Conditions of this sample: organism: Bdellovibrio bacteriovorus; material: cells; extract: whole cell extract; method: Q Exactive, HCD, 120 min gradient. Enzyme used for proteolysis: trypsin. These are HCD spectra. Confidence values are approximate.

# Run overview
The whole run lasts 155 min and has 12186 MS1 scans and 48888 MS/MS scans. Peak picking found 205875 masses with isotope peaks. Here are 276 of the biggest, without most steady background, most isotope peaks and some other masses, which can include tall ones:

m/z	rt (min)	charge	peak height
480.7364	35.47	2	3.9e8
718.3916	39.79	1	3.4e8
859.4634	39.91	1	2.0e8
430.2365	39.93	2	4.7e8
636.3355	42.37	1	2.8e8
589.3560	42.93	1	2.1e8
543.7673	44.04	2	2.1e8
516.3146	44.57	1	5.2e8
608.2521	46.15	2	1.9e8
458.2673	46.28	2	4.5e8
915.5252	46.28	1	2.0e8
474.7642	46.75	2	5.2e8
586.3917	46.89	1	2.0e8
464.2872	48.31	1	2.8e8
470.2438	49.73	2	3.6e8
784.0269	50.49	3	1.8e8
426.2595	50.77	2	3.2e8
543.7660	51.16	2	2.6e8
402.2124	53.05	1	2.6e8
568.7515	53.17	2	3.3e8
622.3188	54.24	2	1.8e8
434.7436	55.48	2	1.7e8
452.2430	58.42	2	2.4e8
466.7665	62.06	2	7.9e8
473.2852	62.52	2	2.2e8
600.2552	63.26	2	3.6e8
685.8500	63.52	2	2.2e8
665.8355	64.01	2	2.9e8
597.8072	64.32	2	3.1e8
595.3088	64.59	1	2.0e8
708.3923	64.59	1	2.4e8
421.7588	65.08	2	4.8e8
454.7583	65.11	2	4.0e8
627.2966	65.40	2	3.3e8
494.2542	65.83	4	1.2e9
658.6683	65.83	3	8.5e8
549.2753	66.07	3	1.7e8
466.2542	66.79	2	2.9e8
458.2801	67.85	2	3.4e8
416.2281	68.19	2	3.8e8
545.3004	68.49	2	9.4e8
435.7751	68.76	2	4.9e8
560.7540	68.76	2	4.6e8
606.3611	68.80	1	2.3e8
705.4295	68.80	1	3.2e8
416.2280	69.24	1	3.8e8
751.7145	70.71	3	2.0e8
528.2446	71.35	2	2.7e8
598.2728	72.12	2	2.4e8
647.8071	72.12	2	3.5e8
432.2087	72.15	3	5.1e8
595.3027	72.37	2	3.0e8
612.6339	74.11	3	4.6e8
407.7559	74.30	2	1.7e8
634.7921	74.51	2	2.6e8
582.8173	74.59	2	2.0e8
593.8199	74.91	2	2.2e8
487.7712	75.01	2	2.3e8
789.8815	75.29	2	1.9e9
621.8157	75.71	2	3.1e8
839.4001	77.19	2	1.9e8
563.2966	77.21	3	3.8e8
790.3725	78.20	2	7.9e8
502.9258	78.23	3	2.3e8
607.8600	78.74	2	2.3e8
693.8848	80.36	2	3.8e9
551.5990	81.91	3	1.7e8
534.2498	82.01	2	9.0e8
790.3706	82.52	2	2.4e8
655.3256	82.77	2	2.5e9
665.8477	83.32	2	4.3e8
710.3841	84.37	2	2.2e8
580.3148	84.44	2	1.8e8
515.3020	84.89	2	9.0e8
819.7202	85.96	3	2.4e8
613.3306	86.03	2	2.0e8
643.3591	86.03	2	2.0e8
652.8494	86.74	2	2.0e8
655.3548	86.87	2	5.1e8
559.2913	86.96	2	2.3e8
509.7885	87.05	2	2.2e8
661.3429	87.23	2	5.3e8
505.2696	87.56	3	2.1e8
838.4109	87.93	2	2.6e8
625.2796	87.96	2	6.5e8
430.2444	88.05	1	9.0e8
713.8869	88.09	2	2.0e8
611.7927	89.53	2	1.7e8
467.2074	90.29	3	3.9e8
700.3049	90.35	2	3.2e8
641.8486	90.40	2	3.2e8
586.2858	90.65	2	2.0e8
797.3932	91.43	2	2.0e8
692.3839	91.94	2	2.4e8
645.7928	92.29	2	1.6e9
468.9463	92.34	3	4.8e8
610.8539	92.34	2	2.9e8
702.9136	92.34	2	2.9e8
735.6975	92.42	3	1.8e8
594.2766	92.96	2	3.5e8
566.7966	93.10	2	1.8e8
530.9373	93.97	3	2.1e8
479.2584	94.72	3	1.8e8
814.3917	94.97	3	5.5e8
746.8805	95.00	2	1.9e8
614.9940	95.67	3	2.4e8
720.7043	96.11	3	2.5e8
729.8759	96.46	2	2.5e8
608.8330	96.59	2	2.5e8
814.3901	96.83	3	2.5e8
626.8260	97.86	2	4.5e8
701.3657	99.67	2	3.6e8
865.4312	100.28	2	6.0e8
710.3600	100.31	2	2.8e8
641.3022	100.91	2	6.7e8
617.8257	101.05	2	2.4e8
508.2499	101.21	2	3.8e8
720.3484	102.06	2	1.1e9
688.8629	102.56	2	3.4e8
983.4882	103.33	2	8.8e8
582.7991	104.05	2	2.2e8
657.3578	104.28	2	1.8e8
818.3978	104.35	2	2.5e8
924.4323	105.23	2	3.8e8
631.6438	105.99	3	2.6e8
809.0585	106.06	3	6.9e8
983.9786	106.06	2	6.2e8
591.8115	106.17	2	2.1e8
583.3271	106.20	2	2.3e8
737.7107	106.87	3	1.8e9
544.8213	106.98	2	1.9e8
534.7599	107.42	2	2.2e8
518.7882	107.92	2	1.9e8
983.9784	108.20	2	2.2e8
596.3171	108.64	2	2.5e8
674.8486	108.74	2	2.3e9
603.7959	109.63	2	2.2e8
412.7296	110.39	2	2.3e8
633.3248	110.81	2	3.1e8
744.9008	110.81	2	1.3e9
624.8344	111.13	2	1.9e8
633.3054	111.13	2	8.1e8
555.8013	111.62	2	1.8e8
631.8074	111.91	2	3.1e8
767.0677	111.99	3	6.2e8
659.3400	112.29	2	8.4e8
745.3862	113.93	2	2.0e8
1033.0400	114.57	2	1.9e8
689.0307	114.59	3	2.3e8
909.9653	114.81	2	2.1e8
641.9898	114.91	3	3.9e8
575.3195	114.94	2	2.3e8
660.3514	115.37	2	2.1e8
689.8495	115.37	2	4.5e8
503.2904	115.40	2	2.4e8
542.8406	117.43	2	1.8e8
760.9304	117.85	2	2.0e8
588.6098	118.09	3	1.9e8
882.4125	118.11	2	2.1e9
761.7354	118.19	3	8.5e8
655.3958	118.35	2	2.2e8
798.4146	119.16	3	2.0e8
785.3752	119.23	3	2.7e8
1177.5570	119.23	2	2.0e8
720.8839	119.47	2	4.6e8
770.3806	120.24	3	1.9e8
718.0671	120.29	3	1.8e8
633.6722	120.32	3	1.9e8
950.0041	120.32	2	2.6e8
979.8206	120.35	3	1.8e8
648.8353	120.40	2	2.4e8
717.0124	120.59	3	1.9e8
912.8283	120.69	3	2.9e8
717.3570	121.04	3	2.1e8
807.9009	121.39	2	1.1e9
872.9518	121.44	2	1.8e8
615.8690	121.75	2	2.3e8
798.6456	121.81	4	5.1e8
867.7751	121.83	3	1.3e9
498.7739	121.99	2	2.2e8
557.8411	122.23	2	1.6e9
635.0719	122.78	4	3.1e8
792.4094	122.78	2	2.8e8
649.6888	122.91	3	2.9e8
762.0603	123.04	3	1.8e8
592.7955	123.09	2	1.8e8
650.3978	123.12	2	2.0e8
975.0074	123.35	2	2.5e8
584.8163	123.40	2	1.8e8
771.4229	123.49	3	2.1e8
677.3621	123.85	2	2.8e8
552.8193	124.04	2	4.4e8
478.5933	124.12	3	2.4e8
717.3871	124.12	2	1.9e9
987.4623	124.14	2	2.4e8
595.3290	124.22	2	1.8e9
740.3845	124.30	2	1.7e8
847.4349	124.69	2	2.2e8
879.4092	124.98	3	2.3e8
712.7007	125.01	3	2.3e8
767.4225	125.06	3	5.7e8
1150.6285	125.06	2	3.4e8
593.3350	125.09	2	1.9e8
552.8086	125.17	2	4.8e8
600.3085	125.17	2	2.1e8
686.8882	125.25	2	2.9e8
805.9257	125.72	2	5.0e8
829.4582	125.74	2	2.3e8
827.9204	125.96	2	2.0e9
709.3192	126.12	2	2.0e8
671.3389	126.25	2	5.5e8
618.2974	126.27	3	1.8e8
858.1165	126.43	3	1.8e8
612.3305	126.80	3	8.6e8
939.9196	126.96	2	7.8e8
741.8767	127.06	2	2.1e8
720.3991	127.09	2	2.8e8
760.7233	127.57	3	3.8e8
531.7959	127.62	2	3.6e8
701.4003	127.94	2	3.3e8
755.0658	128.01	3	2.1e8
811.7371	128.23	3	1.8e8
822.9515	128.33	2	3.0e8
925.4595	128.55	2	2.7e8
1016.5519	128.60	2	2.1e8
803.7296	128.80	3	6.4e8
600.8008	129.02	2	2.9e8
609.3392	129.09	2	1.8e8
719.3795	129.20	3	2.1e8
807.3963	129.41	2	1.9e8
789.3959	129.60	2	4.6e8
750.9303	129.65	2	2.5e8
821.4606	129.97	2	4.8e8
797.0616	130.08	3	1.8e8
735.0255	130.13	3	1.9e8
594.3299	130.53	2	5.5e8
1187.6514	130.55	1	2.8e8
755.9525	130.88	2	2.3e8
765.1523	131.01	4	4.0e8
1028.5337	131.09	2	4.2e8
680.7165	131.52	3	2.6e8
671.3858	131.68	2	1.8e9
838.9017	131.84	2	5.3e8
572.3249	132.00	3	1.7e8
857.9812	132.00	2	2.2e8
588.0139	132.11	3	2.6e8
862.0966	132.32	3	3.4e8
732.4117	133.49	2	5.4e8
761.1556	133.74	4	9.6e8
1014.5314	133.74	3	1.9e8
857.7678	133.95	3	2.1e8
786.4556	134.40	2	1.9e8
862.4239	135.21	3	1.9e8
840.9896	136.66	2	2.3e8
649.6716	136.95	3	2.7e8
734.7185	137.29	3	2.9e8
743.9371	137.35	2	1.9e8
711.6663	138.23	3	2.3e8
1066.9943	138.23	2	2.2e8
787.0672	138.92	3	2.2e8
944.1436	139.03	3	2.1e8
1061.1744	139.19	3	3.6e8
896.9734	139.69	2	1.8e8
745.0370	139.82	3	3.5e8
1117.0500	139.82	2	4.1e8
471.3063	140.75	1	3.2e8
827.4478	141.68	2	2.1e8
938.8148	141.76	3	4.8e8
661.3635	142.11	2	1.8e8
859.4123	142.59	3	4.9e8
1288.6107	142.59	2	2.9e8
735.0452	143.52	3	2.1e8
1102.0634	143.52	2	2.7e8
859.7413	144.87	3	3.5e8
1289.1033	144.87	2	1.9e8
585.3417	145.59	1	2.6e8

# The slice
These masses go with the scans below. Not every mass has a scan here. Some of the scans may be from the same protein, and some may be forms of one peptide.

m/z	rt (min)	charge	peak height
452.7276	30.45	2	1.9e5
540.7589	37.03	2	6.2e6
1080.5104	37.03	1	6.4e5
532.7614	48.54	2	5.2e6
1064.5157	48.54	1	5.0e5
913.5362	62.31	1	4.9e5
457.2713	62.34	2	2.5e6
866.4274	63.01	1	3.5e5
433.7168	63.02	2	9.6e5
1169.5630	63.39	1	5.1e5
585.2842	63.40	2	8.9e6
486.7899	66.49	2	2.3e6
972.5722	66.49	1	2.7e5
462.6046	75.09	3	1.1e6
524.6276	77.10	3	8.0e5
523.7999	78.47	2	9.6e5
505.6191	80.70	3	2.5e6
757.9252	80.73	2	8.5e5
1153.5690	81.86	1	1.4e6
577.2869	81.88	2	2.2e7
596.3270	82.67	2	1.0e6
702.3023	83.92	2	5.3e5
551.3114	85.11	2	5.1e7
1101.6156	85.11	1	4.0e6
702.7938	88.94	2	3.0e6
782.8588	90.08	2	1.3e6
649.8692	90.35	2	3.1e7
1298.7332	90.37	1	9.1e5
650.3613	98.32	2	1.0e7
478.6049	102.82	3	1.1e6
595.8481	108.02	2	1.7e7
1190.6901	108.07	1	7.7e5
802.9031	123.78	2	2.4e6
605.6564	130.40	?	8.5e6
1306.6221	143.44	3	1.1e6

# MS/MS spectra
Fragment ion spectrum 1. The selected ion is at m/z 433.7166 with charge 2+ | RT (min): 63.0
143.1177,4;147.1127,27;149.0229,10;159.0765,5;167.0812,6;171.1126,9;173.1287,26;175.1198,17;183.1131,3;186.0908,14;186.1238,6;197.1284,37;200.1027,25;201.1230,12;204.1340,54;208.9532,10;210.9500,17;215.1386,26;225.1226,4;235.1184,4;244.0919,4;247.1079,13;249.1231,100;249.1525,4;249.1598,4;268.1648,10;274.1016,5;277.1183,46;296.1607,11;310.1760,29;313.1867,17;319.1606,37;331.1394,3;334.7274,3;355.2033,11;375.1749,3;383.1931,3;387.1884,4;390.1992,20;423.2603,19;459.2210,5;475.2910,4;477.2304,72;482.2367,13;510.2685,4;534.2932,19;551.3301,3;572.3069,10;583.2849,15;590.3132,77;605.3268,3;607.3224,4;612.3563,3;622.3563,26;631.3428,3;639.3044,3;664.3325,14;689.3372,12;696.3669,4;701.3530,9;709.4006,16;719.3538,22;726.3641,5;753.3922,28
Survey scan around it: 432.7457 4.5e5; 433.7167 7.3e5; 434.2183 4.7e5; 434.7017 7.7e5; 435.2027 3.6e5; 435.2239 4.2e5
Peak annotations:
147.1127  y1
204.1340  y2
319.1606  y3
590.3132  y6
719.3538  y7
277.1183  b2
390.1992  b3
477.2304  b4
186.1238  y2-H2O
572.3069  y6-H2O
459.2210  b4-H2O
249.1231  a2
159.0765  SA internal
173.1287  IS-CO internal
183.1131  IS-H2O internal
201.1230  IS internal
244.0919  ADG internal
274.1016  SAD internal
387.1884  ISAD internal
Top hit: FEISADGK [0.99]
From: Uncharacterized protein (Bd1260, Q6MNJ3)

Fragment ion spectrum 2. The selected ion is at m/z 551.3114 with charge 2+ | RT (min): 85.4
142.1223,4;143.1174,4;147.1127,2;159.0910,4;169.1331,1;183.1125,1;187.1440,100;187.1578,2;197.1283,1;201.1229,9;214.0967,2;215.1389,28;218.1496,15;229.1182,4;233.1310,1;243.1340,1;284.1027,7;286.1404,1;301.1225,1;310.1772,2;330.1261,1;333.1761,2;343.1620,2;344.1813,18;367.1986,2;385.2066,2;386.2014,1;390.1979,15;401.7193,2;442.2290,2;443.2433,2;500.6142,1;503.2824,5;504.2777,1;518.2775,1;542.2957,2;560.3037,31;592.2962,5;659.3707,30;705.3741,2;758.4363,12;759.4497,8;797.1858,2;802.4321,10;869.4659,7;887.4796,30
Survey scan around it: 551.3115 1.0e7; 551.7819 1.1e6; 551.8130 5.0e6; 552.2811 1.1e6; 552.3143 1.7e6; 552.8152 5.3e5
Peak annotations:
147.1127  y1
218.1496  y2
333.1761  y3
390.1979  y4
503.2824  y5
560.3037  y6
659.3707  y7
758.4363  y8
887.4796  y9
215.1389  b2
344.1813  b3
201.1229  y2-NH3
869.4659  y9-H2O
197.1283  b2-H2O
187.1440  a2
229.1182  EV internal
243.1340  IE internal
286.1404  IGD internal
343.1620  GIGD internal
385.2066  EVVG internal
Top hit: TIEVVGIGDAK [0.99]
From: Uncharacterized protein (Bd0674, Q6MQ13)

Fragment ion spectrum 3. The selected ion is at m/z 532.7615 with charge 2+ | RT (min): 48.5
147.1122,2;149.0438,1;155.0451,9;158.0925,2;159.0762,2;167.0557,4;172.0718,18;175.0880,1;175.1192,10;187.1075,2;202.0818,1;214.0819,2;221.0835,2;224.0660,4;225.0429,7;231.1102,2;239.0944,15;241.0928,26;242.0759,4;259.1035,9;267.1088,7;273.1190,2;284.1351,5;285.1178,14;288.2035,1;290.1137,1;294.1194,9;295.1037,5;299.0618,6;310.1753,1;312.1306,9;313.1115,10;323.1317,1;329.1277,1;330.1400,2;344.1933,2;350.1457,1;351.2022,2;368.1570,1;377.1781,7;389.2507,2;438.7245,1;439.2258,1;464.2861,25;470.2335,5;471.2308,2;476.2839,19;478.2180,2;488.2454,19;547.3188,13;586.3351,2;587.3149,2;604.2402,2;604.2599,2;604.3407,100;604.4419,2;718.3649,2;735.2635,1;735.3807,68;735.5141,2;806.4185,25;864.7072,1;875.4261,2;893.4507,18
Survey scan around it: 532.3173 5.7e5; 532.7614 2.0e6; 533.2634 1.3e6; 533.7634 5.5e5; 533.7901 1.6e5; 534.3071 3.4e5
Peak annotations:
175.1192  y1
288.2035  y2
389.2507  y3
476.2839  y4
547.3188  y5
604.3407  y6
735.3807  y7
806.4185  y8
893.4507  y9
172.0718  b2
259.1035  b3
330.1400  b4
158.0925  y1-NH3
586.3351  y6-H2O
587.3149  y6-NH3
155.0451  b2-NH3
241.0928  b3-H2O
242.0759  b3-NH3
312.1306  b4-H2O
313.1115  b4-NH3
231.1102  a3
159.0762  SA internal
202.0818  NS internal
273.1190  NSA internal
Top hit: GNSAMGASTLR [0.99]
From: Uncharacterized protein (Bd0674, Q6MQ13)

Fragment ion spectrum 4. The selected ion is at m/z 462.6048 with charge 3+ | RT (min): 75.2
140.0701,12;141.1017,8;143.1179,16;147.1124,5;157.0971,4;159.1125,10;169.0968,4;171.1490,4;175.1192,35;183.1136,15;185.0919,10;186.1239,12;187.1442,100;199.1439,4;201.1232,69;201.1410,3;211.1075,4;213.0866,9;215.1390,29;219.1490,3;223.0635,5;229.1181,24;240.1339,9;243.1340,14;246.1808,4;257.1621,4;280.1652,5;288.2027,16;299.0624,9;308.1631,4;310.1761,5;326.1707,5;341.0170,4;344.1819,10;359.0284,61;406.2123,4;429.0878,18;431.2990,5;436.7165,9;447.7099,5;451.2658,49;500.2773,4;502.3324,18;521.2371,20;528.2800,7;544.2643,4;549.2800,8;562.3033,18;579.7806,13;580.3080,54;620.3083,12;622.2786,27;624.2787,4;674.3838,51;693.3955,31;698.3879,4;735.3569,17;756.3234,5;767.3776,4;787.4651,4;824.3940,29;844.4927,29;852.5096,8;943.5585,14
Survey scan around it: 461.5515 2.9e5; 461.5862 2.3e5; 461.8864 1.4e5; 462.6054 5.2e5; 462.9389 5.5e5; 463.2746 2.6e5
Against scan 2, this peptide measures about 284.18 Da heavier. Shared peaks include scan 2's b2, b3 and y1. Shifted by that mass: scan 2's y2 to 502.3324 (y4 here), y4 to 674.3838 (y6 here), y5 to 787.4651 (y7 here), y6 to 844.4927 (y8 here), y7 to 943.5585 (y9 here).
Peak annotations:
147.1124  y1
246.1808  y2
431.2990  y3
502.3324  y4
674.3838  y6
787.4651  y7
844.4927  y8
943.5585  y9
215.1390  b2
344.1819  b3
326.1707  b3-H2O
562.3033  b11-NH3++
187.1442  a2
Top hit: TIEVVGIGDAK(+57.02)VK [0.90]
From: Uncharacterized protein (Bd0674, Q6MQ13)

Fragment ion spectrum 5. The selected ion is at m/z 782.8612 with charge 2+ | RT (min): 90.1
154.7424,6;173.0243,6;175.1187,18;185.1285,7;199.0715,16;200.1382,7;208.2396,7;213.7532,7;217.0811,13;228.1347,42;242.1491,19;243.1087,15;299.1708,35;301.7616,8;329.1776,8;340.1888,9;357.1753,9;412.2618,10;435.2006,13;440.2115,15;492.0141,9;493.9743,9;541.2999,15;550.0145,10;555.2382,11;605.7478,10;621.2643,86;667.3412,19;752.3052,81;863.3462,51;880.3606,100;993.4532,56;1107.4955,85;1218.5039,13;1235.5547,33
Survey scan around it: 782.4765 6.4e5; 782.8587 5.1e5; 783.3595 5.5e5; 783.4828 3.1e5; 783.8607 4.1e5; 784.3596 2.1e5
Peak annotations:
175.1187  y1
435.2006  y3
621.2643  y5
752.3052  y6
880.3606  y7
993.4532  y8
1107.4955  y9
1235.5547  y10
217.0811  b2
863.3462  y7-NH3
199.0715  b2-H2O
440.2115  b4-H2O
555.2382  b5-NH3
667.3412  b6-H2O
200.1382  NI-CO internal
228.1347  NI internal
242.1491  LQ internal
243.1087  QN internal
Top hit: ESLQNIQMGEMER [0.99]
From: Uncharacterized protein (Bd1260, Q6MNJ3)

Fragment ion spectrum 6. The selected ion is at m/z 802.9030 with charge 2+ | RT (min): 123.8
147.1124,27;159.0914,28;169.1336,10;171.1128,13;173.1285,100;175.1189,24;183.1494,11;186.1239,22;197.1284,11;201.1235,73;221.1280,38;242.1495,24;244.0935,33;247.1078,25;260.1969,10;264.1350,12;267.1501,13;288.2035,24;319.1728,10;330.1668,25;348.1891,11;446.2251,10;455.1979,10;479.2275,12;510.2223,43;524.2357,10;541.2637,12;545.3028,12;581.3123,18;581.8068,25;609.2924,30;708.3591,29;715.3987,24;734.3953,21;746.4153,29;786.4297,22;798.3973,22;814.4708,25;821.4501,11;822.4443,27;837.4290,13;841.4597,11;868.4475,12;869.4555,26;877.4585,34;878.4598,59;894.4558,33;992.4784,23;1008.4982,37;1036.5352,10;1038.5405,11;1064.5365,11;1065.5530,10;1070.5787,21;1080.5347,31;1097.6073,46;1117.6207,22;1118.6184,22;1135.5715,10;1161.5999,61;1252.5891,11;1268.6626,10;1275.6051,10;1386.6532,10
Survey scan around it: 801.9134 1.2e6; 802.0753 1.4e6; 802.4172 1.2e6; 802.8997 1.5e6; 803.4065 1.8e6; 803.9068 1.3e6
Peak annotations:
147.1124  y1
510.2223  y4
609.2924  y5
708.3591  y6
821.4501  y7
878.4598  y8
1064.5365  y9
1161.5999  y10
581.3123  y10++
201.1235  b2
330.1668  b3
541.2637  b5
446.2251  y4-CH4SO
814.4708  y8-CH4SO
1097.6073  y10-CH4SO
1386.6532  y12-H2O
524.2357  b5-NH3
173.1285  a2
159.0914  imm. W
Top hit: SLENPWGLVVSEM(+15.99)K [0.99]
From: Uncharacterized protein (Bd1260, Q6MNJ3)

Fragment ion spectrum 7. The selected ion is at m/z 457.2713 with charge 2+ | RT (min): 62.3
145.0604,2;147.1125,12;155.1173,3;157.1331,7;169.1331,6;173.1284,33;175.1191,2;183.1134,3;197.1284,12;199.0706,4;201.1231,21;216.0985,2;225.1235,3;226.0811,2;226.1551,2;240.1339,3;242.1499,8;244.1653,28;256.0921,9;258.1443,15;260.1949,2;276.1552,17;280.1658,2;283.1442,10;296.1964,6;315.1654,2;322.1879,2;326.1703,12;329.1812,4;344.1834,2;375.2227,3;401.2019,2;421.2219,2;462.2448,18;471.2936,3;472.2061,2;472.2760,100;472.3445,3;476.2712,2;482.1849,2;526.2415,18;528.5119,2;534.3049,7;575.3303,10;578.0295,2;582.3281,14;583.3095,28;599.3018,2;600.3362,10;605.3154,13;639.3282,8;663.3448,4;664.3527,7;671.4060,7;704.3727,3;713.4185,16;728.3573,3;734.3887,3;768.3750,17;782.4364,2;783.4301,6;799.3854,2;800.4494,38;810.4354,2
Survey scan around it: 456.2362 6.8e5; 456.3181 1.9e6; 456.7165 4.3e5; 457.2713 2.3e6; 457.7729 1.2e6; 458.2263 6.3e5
Peak annotations:
147.1125  y1
276.1552  y2
375.2227  y3
472.2760  y4
600.3362  y5
713.4185  y6
800.4494  y7
201.1231  b2
258.1443  y2-H2O
582.3281  y5-H2O
583.3095  y5-NH3
782.4364  y7-H2O
783.4301  y7-NH3
183.1134  b2-H2O
296.1964  b3-H2O
173.1284  a2
169.1331  PV-CO internal
197.1284  PV internal
242.1499  IQ internal
326.1703  PVE internal
329.1812  SIQ internal
Top hit: LSIQPVEK [0.99]
From: EVE domain-containing protein (Bd1315, Q6MNE3)

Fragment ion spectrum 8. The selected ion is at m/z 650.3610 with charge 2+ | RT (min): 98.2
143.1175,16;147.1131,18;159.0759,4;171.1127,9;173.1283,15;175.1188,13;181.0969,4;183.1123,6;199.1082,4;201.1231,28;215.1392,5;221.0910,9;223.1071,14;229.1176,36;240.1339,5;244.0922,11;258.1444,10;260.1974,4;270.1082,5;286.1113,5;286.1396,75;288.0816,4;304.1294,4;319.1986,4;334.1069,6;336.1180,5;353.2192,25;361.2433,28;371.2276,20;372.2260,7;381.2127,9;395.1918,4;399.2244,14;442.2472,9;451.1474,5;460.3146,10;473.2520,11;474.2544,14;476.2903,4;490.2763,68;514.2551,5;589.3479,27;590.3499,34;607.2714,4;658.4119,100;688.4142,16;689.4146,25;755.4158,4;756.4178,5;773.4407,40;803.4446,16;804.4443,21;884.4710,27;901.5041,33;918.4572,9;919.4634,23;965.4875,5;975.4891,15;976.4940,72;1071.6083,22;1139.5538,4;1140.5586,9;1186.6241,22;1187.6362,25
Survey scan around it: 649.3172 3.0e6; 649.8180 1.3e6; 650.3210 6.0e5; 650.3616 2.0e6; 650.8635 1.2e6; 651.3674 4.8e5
Peak annotations:
147.1131  y1
260.1974  y2
361.2433  y3
460.3146  y4
658.4119  y6
773.4407  y7
901.5041  y8
1071.6083  y10
1186.6241  y11
229.1176  b2
286.1396  b3
399.2244  b4
756.4178  y7-NH3
884.4710  y8-NH3
442.2472  y8-H2O++
381.2127  b4-H2O
201.1231  a2
258.1444  a3
371.2276  a4
143.1175  GL-CO internal
171.1127  GL internal
181.0969  PT-H2O internal
199.1082  PT internal
215.1392  TL internal
244.0922  QD internal
1187.6362  y11 isotope
Top hit: IN(+0.98)GLQDPTVTLK [0.99]
From: Uncharacterized protein (Bd0674, Q6MQ13)

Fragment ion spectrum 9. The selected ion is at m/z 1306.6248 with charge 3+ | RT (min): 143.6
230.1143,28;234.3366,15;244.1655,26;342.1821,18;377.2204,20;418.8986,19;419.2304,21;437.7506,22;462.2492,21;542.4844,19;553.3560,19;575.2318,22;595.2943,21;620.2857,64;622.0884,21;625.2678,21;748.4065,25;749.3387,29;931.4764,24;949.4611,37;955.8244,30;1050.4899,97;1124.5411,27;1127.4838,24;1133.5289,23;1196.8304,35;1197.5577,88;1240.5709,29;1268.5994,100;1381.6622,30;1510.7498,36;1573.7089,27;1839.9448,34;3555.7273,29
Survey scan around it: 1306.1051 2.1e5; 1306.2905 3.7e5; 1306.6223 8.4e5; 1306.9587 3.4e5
Peak annotations:
244.1655  y2
620.2857  y6
749.3387  y7
949.4611  y9
1050.4899  y10
1197.5577  y11
1268.5994  y12
1381.6622  y13
1240.5709  b12
230.1143  TGA internal
Top hit: FSGLINTGASYEYGINDQFSIEGALAFTSIESDSSPK via the M+2 peak [0.85]
From: Uncharacterized protein (Bd0674, Q6MQ13)

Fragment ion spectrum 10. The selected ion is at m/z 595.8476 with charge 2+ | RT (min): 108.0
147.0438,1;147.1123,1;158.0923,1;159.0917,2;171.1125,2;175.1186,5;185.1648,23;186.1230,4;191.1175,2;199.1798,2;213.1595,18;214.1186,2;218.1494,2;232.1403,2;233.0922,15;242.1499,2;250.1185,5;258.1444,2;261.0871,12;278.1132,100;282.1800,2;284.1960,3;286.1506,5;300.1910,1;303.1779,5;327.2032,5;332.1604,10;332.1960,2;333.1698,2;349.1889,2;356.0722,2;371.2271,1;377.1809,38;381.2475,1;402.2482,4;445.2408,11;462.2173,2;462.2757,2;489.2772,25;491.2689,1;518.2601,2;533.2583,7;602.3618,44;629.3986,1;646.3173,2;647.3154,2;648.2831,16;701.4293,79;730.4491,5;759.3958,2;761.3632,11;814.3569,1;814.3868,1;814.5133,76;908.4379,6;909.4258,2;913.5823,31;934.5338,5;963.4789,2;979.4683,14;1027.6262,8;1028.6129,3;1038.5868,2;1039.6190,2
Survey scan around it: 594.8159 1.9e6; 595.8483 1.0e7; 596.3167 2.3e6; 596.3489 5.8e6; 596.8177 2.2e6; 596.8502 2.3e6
Peak annotations:
175.1186  y1
232.1403  y2
303.1779  y3
402.2482  y4
489.2772  y5
602.3618  y6
701.4293  y7
814.5133  y8
913.5823  y9
1027.6262  y10
278.1132  b2
377.1809  b3
158.0923  y1-NH3
286.1506  y3-NH3
261.0871  b2-NH3
250.1185  a2
349.1889  a3
171.1125  VA internal
186.1230  NV-CO internal
214.1186  NV internal
258.1444  SVA internal
282.1800  VLS-H2O internal
300.1910  VLS internal
327.2032  NVI internal
371.2271  LSVA internal
Top hit: YNVIVLSVAGR [0.99]
From: Uncharacterized protein (Bd0674, Q6MQ13)
Probable second peptide in the scan: VLAFLDAEDAK [z=2] - y1 147.1123, b2 213.1595, y2 218.1494, b3 284.1960, y4 462.2173, y5 533.2583, y6 648.2831, y7 761.3632, y8 908.4379, y9 979.4683

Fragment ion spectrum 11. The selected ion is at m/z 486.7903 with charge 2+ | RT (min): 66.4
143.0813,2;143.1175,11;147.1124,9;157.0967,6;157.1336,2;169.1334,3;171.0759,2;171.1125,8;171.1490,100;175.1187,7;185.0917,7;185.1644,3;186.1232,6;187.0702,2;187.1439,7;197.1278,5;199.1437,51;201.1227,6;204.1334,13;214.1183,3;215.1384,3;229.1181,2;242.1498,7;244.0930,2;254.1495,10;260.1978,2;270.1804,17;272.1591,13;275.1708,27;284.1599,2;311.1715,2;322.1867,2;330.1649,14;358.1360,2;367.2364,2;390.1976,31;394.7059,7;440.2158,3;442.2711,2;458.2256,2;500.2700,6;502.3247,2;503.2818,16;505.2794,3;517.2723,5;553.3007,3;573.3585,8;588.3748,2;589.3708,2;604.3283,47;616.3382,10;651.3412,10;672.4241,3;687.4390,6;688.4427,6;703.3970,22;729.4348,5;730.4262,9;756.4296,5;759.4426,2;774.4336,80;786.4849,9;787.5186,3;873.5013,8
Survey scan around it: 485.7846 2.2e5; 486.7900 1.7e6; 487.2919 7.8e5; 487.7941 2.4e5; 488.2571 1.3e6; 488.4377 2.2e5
Peak annotations:
147.1124  y1
204.1334  y2
275.1708  y3
390.1976  y4
503.2818  y5
604.3283  y6
703.3970  y7
774.4336  y8
873.5013  y9
199.1437  b2
270.1804  b3
186.1232  y2-H2O
756.4296  y8-H2O
171.1490  a2
143.1175  VA-CO internal
171.1125  VA internal
187.0702  DA internal
187.1439  TI-CO internal
197.1278  TI-H2O internal
201.1227  VT internal
215.1384  TI internal
229.1181  ID internal
244.0930  DAG internal
254.1495  AVT-H2O internal
272.1591  AVT internal
330.1649  TID internal
Top hit: VVAVTIDAGK [0.99]
From: Uncharacterized protein (Bd1260, Q6MNJ3)

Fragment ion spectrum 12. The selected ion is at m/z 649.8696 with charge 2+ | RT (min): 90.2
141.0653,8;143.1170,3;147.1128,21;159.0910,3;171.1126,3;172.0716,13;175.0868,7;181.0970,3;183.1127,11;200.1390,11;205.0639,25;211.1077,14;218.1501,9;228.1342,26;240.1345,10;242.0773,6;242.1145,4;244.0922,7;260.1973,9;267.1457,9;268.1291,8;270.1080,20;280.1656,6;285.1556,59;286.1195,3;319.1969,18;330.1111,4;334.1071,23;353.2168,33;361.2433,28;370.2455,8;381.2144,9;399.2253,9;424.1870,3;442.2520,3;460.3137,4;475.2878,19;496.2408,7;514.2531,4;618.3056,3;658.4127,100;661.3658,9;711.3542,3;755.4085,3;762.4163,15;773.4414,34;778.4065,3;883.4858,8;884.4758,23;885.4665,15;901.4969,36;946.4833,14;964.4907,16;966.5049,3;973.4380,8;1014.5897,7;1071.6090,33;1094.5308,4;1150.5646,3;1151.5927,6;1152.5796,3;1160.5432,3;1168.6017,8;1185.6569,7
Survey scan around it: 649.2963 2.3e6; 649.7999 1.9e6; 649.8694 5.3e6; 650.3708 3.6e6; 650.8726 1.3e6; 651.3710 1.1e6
Against scan 8, this peptide measures about 0.98 Da lighter. Shared peaks include scan 8's y1, y2, y3, y4, y6, y7, y8 and y10. Moved by the same mass: scan 8's b2 to 228.1342, b3 to 285.1556, y11 to 1185.6569.
Peak annotations:
147.1128  y1
260.1973  y2
361.2433  y3
460.3137  y4
658.4127  y6
773.4414  y7
901.4969  y8
1014.5897  y9
1071.6090  y10
1185.6569  y11
228.1342  b2
285.1556  b3
883.4858  y8-H2O
884.4758  y8-NH3
442.2520  y8-H2O++
211.1077  b2-NH3
267.1457  b3-H2O
268.1291  b3-NH3
381.2144  b4-NH3
200.1390  a2
143.1170  GL-CO internal
171.1126  GL internal
172.0716  NG internal
244.0922  QD internal
399.2253  PTVT internal
Top hit: INGLQDPTVTLK [0.99]
From: Uncharacterized protein (Bd0674, Q6MQ13)

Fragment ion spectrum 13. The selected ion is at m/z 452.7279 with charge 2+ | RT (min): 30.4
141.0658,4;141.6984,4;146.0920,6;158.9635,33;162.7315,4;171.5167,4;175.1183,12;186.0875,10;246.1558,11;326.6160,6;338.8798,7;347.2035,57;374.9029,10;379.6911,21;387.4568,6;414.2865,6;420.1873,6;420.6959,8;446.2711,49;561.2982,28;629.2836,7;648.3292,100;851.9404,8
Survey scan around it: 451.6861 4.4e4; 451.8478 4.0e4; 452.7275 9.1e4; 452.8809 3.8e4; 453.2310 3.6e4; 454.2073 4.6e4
Peak annotations:
175.1183  y1
246.1558  y2
347.2035  y3
446.2711  y4
561.2982  y5
648.3292  y6
379.6911  y7-H2O++
186.0875  GQ internal
Top hit: AGQSDVTAR [0.99]
From: Uncharacterized protein (Bd0674, Q6MQ13)

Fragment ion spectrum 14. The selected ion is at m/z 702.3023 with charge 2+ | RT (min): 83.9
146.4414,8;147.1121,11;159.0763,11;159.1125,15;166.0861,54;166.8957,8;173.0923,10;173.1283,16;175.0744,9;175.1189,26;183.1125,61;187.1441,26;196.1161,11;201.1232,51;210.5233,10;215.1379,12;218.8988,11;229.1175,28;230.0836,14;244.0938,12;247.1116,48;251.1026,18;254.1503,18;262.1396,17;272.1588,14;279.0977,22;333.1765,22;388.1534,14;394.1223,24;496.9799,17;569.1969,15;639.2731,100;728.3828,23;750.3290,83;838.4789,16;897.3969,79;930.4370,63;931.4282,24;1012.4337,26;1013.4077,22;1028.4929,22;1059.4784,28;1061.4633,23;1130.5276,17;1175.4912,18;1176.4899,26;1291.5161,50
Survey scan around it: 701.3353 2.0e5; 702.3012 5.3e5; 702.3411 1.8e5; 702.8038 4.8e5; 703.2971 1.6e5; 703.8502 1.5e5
Peak annotations:
147.1121  y1
262.1396  y2
333.1765  y3
750.3290  y7
897.3969  y8
1012.4337  y9
1175.4912  y10
229.1175  b2
201.1232  a2
394.1223  DYD internal
1176.4899  y10 isotope
Top hit: LDYDFSNSEADK [0.99]
From: Uncharacterized protein (Bd0674, Q6MQ13)

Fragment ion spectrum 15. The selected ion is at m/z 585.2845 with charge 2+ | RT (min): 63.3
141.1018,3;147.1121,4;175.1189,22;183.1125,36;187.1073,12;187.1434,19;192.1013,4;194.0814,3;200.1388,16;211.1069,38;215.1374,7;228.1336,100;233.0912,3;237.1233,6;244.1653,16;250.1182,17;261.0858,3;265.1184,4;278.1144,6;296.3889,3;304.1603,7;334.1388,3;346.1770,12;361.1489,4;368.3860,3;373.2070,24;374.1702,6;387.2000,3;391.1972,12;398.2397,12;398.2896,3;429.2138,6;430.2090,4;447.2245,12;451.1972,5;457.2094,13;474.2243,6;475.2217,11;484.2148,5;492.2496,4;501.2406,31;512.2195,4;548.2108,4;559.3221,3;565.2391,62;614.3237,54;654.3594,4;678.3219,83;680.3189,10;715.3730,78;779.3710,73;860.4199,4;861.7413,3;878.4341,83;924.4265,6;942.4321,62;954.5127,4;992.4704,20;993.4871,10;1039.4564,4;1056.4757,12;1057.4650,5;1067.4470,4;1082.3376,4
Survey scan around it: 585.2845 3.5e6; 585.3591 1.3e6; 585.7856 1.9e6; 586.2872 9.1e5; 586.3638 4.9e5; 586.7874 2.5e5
Peak annotations:
175.1189  y1
304.1603  y2
451.1972  y3
565.2391  y4
678.3219  y5
779.3710  y6
942.4321  y7
1056.4757  y8
228.1336  b2
391.1972  b3
492.2496  b4
387.2000  y3-CH4SO
501.2406  y4-CH4SO
548.2108  y4-NH3
614.3237  y5-CH4SO
715.3730  y6-CH4SO
878.4341  y7-CH4SO
924.4265  y7-H2O
1039.4564  y8-NH3
211.1069  b2-NH3
374.1702  b3-NH3
475.2217  b4-NH3
200.1388  a2
187.1434  TI-CO internal
215.1374  TI internal
237.1233  YT-CO internal
250.1182  NY-CO internal
265.1184  YT internal
278.1144  NY internal
Top hit: LNYTINM(+15.99)ER [0.99]
From: Uncharacterized protein (Bd0674, Q6MQ13)

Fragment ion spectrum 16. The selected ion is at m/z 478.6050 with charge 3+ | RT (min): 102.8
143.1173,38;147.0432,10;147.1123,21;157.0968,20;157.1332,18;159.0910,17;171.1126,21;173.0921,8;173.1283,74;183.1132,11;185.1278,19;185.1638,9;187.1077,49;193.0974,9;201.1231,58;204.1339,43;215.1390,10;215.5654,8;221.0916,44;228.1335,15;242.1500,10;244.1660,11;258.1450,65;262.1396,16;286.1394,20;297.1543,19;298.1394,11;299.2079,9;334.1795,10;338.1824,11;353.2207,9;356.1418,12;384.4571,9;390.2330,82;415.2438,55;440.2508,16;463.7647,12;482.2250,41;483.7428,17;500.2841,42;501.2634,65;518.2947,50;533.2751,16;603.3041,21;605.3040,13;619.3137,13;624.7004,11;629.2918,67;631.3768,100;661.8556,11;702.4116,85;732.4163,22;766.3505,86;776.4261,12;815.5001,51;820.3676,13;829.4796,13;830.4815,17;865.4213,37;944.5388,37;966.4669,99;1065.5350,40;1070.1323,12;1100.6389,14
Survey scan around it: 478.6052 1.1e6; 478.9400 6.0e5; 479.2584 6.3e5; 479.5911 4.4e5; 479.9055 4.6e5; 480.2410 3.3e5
Peak annotations:
147.1123  y1
204.1339  y2
390.2330  y3
518.2947  y4
631.3768  y5
702.4116  y6
815.5001  y7
944.5388  y8
1100.6389  y10
221.0916  b2
334.1795  b3
619.3137  b6
187.1077  y2-NH3
500.2841  y4-H2O
501.2634  y4-NH3
463.7647  y8-H2O++
193.0974  a2
228.1335  GLG internal
286.1394  GVE internal
Top hit: YGLGVELALQK(+58.01)GK [0.70]
From: Uncharacterized protein (Bd0674, Q6MQ13), if the peptide is right

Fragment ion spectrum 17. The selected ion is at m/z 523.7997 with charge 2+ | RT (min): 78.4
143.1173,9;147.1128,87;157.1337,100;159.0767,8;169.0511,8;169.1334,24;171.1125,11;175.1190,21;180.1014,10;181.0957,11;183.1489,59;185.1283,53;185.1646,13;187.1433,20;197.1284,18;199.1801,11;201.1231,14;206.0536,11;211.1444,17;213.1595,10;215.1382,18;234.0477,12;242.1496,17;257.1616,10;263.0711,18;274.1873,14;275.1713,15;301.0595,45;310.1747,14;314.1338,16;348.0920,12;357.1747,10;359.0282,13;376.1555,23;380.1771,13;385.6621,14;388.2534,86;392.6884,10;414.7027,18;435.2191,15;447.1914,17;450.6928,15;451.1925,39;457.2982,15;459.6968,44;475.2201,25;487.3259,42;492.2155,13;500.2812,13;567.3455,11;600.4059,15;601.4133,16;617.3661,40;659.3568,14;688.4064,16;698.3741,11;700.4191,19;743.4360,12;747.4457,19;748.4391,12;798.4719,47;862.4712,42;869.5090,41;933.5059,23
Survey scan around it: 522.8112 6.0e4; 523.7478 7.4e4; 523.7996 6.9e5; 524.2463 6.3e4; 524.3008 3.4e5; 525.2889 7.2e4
Peak annotations:
147.1128  y1
275.1713  y2
388.2534  y3
487.3259  y4
600.4059  y5
747.4457  y6
862.4712  y7
933.5059  y8
185.1283  b2
447.1914  b4
257.1616  y2-H2O
798.4719  y7-CH4SO
869.5090  y8-CH4SO
157.1337  a2
376.1555  DM(+15.99)L internal
475.2201  DM(+15.99)LV internal
Top hit: LADM(+15.99)LVLQK [0.99]
From: EVE domain-containing protein (Bd1315, Q6MNE3)

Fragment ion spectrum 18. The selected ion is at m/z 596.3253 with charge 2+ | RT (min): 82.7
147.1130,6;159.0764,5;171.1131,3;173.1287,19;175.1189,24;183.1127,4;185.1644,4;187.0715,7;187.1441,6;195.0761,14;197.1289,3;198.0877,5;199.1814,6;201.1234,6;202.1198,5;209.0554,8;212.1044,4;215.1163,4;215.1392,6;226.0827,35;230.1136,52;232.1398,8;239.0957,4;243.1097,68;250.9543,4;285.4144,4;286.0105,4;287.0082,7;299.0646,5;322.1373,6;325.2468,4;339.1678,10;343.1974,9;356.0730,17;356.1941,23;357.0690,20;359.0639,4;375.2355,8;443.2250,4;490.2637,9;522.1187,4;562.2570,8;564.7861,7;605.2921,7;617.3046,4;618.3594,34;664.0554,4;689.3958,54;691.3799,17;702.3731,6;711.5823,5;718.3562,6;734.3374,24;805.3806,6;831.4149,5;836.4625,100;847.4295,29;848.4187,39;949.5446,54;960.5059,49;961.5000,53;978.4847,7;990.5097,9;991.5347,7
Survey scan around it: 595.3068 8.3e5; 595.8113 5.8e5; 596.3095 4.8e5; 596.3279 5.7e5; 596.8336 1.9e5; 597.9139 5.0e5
Peak annotations:
175.1189  y1
618.3594  y5
689.3958  y6
836.4625  y7
949.5446  y8
243.1097  b2
356.1941  b3
226.0827  b2-NH3
339.1678  b3-NH3
215.1163  a2
Top hit: NQLFATTQIR [0.98]
From: Uncharacterized protein (Bd1260, Q6MNJ3)
Probable second peptide in the scan: TQLLEDDSLR [z=2] - b2 230.1136, b3 343.1974, y3 375.2355, y4 490.2637, y5 605.2921, y6 734.3374, y8 960.5059

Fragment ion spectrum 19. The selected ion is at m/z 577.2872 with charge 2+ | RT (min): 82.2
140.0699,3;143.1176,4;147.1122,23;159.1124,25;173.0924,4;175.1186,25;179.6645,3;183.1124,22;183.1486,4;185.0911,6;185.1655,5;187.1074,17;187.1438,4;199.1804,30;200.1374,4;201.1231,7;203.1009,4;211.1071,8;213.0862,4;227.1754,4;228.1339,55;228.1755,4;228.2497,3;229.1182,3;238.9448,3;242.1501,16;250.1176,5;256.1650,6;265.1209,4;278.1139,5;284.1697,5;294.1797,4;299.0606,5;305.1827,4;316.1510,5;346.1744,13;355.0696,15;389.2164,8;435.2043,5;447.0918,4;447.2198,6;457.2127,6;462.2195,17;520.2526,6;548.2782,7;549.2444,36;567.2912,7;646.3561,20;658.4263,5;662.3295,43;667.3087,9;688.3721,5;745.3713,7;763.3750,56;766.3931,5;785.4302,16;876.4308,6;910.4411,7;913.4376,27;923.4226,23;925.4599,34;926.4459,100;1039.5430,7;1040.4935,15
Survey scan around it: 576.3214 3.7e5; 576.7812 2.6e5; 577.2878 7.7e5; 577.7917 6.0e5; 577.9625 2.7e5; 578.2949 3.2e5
Relative to scan 15, this peptide measures about 15.99 Da lighter. Recurring here: scan 15's b2 and y1. Shifted by that mass: scan 15's y3 to 435.2043, y4 to 549.2444, y5 to 662.3295, y6 to 763.3750, y7 to 926.4459.
Peak annotations:
175.1186  y1
435.2043  y3
549.2444  y4
662.3295  y5
763.3750  y6
926.4459  y7
1040.4935  y8
228.1339  b2
745.3713  y6-H2O
211.1071  b2-NH3
200.1374  a2
250.1176  NY-CO internal
278.1139  NY internal
Top hit: LNYTINMER [0.99]
From: Uncharacterized protein (Bd0674, Q6MQ13)

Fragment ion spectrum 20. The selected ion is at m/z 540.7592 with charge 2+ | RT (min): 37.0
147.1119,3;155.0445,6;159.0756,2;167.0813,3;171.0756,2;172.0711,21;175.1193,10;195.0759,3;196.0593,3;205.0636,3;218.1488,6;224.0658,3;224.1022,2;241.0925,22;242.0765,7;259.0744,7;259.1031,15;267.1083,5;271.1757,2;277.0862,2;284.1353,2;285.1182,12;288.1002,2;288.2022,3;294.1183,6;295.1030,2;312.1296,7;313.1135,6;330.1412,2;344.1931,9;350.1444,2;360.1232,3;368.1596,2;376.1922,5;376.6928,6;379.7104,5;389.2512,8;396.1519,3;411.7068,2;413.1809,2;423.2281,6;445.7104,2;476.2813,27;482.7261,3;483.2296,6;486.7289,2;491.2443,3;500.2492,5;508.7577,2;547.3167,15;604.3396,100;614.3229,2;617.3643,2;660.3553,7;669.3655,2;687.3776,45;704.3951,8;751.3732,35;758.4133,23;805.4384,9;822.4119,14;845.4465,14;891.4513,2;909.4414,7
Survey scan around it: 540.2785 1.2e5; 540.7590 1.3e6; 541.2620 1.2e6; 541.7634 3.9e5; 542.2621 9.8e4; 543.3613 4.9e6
Against scan 3, this peptide measures about 16.00 Da heavier. Recurring here: that scan's b3, b4, y1, y2, y3, y4, y5 and y6. Shifted by that mass: that scan's y7 to 751.3732, y8 to 822.4119, y9 to 909.4414.
Peak annotations:
175.1193  y1
288.2022  y2
389.2512  y3
476.2813  y4
547.3167  y5
604.3396  y6
751.3732  y7
376.1922  y7++
822.4119  y8
411.7068  y8++
909.4414  y9
172.0711  b2
259.1031  b3
330.1412  b4
271.1757  y2-NH3
687.3776  y7-CH4SO
344.1931  y7-CH4SO++
758.4133  y8-CH4SO
379.7104  y8-CH4SO++
845.4465  y9-CH4SO
155.0445  b2-NH3
241.0925  b3-H2O
242.0765  b3-NH3
312.1296  b4-H2O
313.1135  b4-NH3
508.7577  precursor-CH4SO++
159.0756  SA internal
205.0636  M(+15.99)G internal
Top hit: GNSAM(+15.99)GASTLR [0.99]
From: Uncharacterized protein (Bd0674, Q6MQ13)

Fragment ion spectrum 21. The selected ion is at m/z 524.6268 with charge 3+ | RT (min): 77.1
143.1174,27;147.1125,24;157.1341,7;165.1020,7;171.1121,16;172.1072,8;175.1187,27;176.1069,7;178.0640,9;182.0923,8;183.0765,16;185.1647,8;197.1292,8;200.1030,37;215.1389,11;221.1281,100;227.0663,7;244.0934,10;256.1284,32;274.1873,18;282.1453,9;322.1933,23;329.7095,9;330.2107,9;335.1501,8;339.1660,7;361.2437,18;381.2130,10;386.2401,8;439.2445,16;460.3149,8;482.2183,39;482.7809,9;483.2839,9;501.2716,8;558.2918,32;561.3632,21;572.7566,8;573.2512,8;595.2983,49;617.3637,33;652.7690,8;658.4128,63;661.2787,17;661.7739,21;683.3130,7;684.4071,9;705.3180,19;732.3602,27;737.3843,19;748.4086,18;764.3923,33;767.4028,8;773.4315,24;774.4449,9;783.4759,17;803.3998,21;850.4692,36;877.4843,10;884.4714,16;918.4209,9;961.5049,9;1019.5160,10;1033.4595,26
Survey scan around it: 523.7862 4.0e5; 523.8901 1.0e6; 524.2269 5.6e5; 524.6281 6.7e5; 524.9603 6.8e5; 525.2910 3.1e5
Compared with scan 12, the neutral mass is about 273.13 Da heavier. Shared peaks include scan 12's y1, y3, y4, y6 and y7. Shifted by that mass: that scan's b2 to 501.2716 (b4 here), b3 to 558.2918 (b5 here).
Peak annotations:
147.1125  y1
361.2437  y3
460.3149  y4
561.3632  y5
658.4128  y6
329.7095  y6++
773.4315  y7
501.2716  b4
558.2918  b5
884.4714  y8-NH3
256.1284  b2-H2O
Top hit: SK(+58.01)INGLQDPTVTLK [0.70]
From: Uncharacterized protein (Bd0674, Q6MQ13), if the peptide is right

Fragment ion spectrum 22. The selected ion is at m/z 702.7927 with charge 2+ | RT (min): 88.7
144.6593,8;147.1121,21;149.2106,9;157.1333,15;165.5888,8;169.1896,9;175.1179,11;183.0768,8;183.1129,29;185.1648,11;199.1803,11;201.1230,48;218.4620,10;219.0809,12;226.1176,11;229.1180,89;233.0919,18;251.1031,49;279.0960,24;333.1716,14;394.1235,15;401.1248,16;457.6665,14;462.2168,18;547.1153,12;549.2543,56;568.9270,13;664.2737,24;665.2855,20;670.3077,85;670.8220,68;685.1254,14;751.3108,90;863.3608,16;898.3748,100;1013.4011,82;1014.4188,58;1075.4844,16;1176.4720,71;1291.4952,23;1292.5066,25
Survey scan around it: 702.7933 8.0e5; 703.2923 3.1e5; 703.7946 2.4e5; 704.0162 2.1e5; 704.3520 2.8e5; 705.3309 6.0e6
Relative to scan 14, the neutral mass is about 0.98 Da heavier. Recurring here: scan 14's b2, y1 and y3. Shifted by that mass: scan 14's y7 to 751.3108, y8 to 898.3748, y9 to 1013.4011, y10 to 1176.4720.
Peak annotations:
147.1121  y1
333.1716  y3
462.2168  y4
549.2543  y5
664.2737  y6
751.3108  y7
898.3748  y8
1013.4011  y9
1176.4720  y10
1291.4952  y11
229.1180  b2
201.1230  a2
251.1031  DY-CO internal
279.0960  DY internal
394.1235  DYD internal
1292.5066  y11 isotope
Top hit: LDYDFSN(+0.98)SEADK [0.99]
From: Uncharacterized protein (Bd0674, Q6MQ13)

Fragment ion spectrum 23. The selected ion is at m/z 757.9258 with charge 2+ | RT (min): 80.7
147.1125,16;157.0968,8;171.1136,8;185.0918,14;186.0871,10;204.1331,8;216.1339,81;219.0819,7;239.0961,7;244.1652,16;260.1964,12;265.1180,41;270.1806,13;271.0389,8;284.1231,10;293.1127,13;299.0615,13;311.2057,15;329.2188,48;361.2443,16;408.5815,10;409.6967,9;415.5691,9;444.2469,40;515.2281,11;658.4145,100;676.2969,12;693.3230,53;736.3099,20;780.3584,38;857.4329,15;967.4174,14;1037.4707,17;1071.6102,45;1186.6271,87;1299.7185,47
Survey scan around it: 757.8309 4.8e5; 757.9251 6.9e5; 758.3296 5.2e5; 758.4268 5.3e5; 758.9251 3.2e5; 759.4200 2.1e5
Against scan 8, this peptide measures about 215.13 Da heavier. Shared peaks include scan 8's y1, y2, y3, y6, y10 and y11. Moved by the same mass: scan 8's b2 to 444.2469 (b4 here).
Peak annotations:
147.1125  y1
260.1964  y2
361.2443  y3
658.4145  y6
1071.6102  y10
1186.6271  y11
1299.7185  y12
216.1339  b2
329.2188  b3
444.2469  b4
857.4329  b8
311.2057  b3-H2O
171.1136  GL internal
Top hit: SKIN(+0.98)GLQDPTVTLK [0.99]
From: Uncharacterized protein (Bd0674, Q6MQ13)

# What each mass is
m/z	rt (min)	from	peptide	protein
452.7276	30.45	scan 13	AGQSDVTAR	Uncharacterized protein (Q6MQ13)
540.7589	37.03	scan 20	GNSAM(+15.99)GASTLR	Uncharacterized protein (Q6MQ13)
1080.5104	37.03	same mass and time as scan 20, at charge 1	GNSAM(+15.99)GASTLR	Uncharacterized protein (Q6MQ13)
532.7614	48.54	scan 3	GNSAMGASTLR	Uncharacterized protein (Q6MQ13)
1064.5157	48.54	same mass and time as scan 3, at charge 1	GNSAMGASTLR	Uncharacterized protein (Q6MQ13)
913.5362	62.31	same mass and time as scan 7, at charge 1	LSIQPVEK	EVE domain-containing protein (Q6MNE3)
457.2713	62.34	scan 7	LSIQPVEK	EVE domain-containing protein (Q6MNE3)
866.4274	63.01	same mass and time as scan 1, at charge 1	FEISADGK	Uncharacterized protein (Q6MNJ3)
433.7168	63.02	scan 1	FEISADGK	Uncharacterized protein (Q6MNJ3)
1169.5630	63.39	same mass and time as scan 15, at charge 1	LNYTINM(+15.99)ER	Uncharacterized protein (Q6MQ13)
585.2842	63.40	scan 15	LNYTINM(+15.99)ER	Uncharacterized protein (Q6MQ13)
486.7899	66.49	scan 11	VVAVTIDAGK	Uncharacterized protein (Q6MNJ3)
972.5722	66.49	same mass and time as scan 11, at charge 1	VVAVTIDAGK	Uncharacterized protein (Q6MNJ3)
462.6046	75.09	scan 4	TIEVVGIGDAK(+57.02)VK	Uncharacterized protein (Q6MQ13)
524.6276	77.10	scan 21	SK(+58.01)INGLQDPTVTLK (uncertain)	Uncharacterized protein (Q6MQ13), if the peptide is right
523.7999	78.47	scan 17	LADM(+15.99)LVLQK	EVE domain-containing protein (Q6MNE3)
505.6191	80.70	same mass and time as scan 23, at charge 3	SKIN(+0.98)GLQDPTVTLK	Uncharacterized protein (Q6MQ13)
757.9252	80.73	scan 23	SKIN(+0.98)GLQDPTVTLK	Uncharacterized protein (Q6MQ13)
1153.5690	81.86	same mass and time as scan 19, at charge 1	LNYTINMER	Uncharacterized protein (Q6MQ13)
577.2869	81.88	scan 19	LNYTINMER	Uncharacterized protein (Q6MQ13)
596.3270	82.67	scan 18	NQLFATTQIR	Uncharacterized protein (Q6MNJ3)
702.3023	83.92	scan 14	LDYDFSNSEADK	Uncharacterized protein (Q6MQ13)
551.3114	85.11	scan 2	TIEVVGIGDAK	Uncharacterized protein (Q6MQ13)
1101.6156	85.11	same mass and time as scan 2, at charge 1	TIEVVGIGDAK	Uncharacterized protein (Q6MQ13)
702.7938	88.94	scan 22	LDYDFSN(+0.98)SEADK	Uncharacterized protein (Q6MQ13)
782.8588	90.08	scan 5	ESLQNIQMGEMER	Uncharacterized protein (Q6MNJ3)
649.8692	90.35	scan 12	INGLQDPTVTLK	Uncharacterized protein (Q6MQ13)
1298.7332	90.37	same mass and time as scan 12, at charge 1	INGLQDPTVTLK	Uncharacterized protein (Q6MQ13)
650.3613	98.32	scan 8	IN(+0.98)GLQDPTVTLK	Uncharacterized protein (Q6MQ13)
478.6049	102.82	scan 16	YGLGVELALQK(+58.01)GK (uncertain)	Uncharacterized protein (Q6MQ13), if the peptide is right
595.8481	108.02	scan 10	YNVIVLSVAGR	Uncharacterized protein (Q6MQ13)
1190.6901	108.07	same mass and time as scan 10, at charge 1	YNVIVLSVAGR	Uncharacterized protein (Q6MQ13)
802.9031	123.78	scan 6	SLENPWGLVVSEM(+15.99)K	Uncharacterized protein (Q6MNJ3)
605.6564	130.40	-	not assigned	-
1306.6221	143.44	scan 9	FSGLINTGASYEYGINDQFSIEGALAFTSIESDSSPK via the M+2 peak	Uncharacterized protein (Q6MQ13)

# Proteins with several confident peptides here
- Scans 1, 5, 6, 11 and 18: 5 peptides of Uncharacterized protein (Bd1260, Q6MNJ3). These scans cover residues 33-55, 141-150, 157-170 and 249-256 of its 301 residues.
- Scans 2, 3, 4, 8, 9, 10, 12, 13, 14, 15, 19, 20, 22 and 23: 10 peptides of Uncharacterized protein (Bd0674, Q6MQ13). These scans cover residues 30-38, 57-118, 165-186 and 252-274 of its 277 residues. Scans 16 and 21 may belong here too.
- Scans 7 and 17: 2 peptides of EVE domain-containing protein (Bd1315, Q6MNE3). These scans cover residues 121-129 and 133-140 of its 152 residues.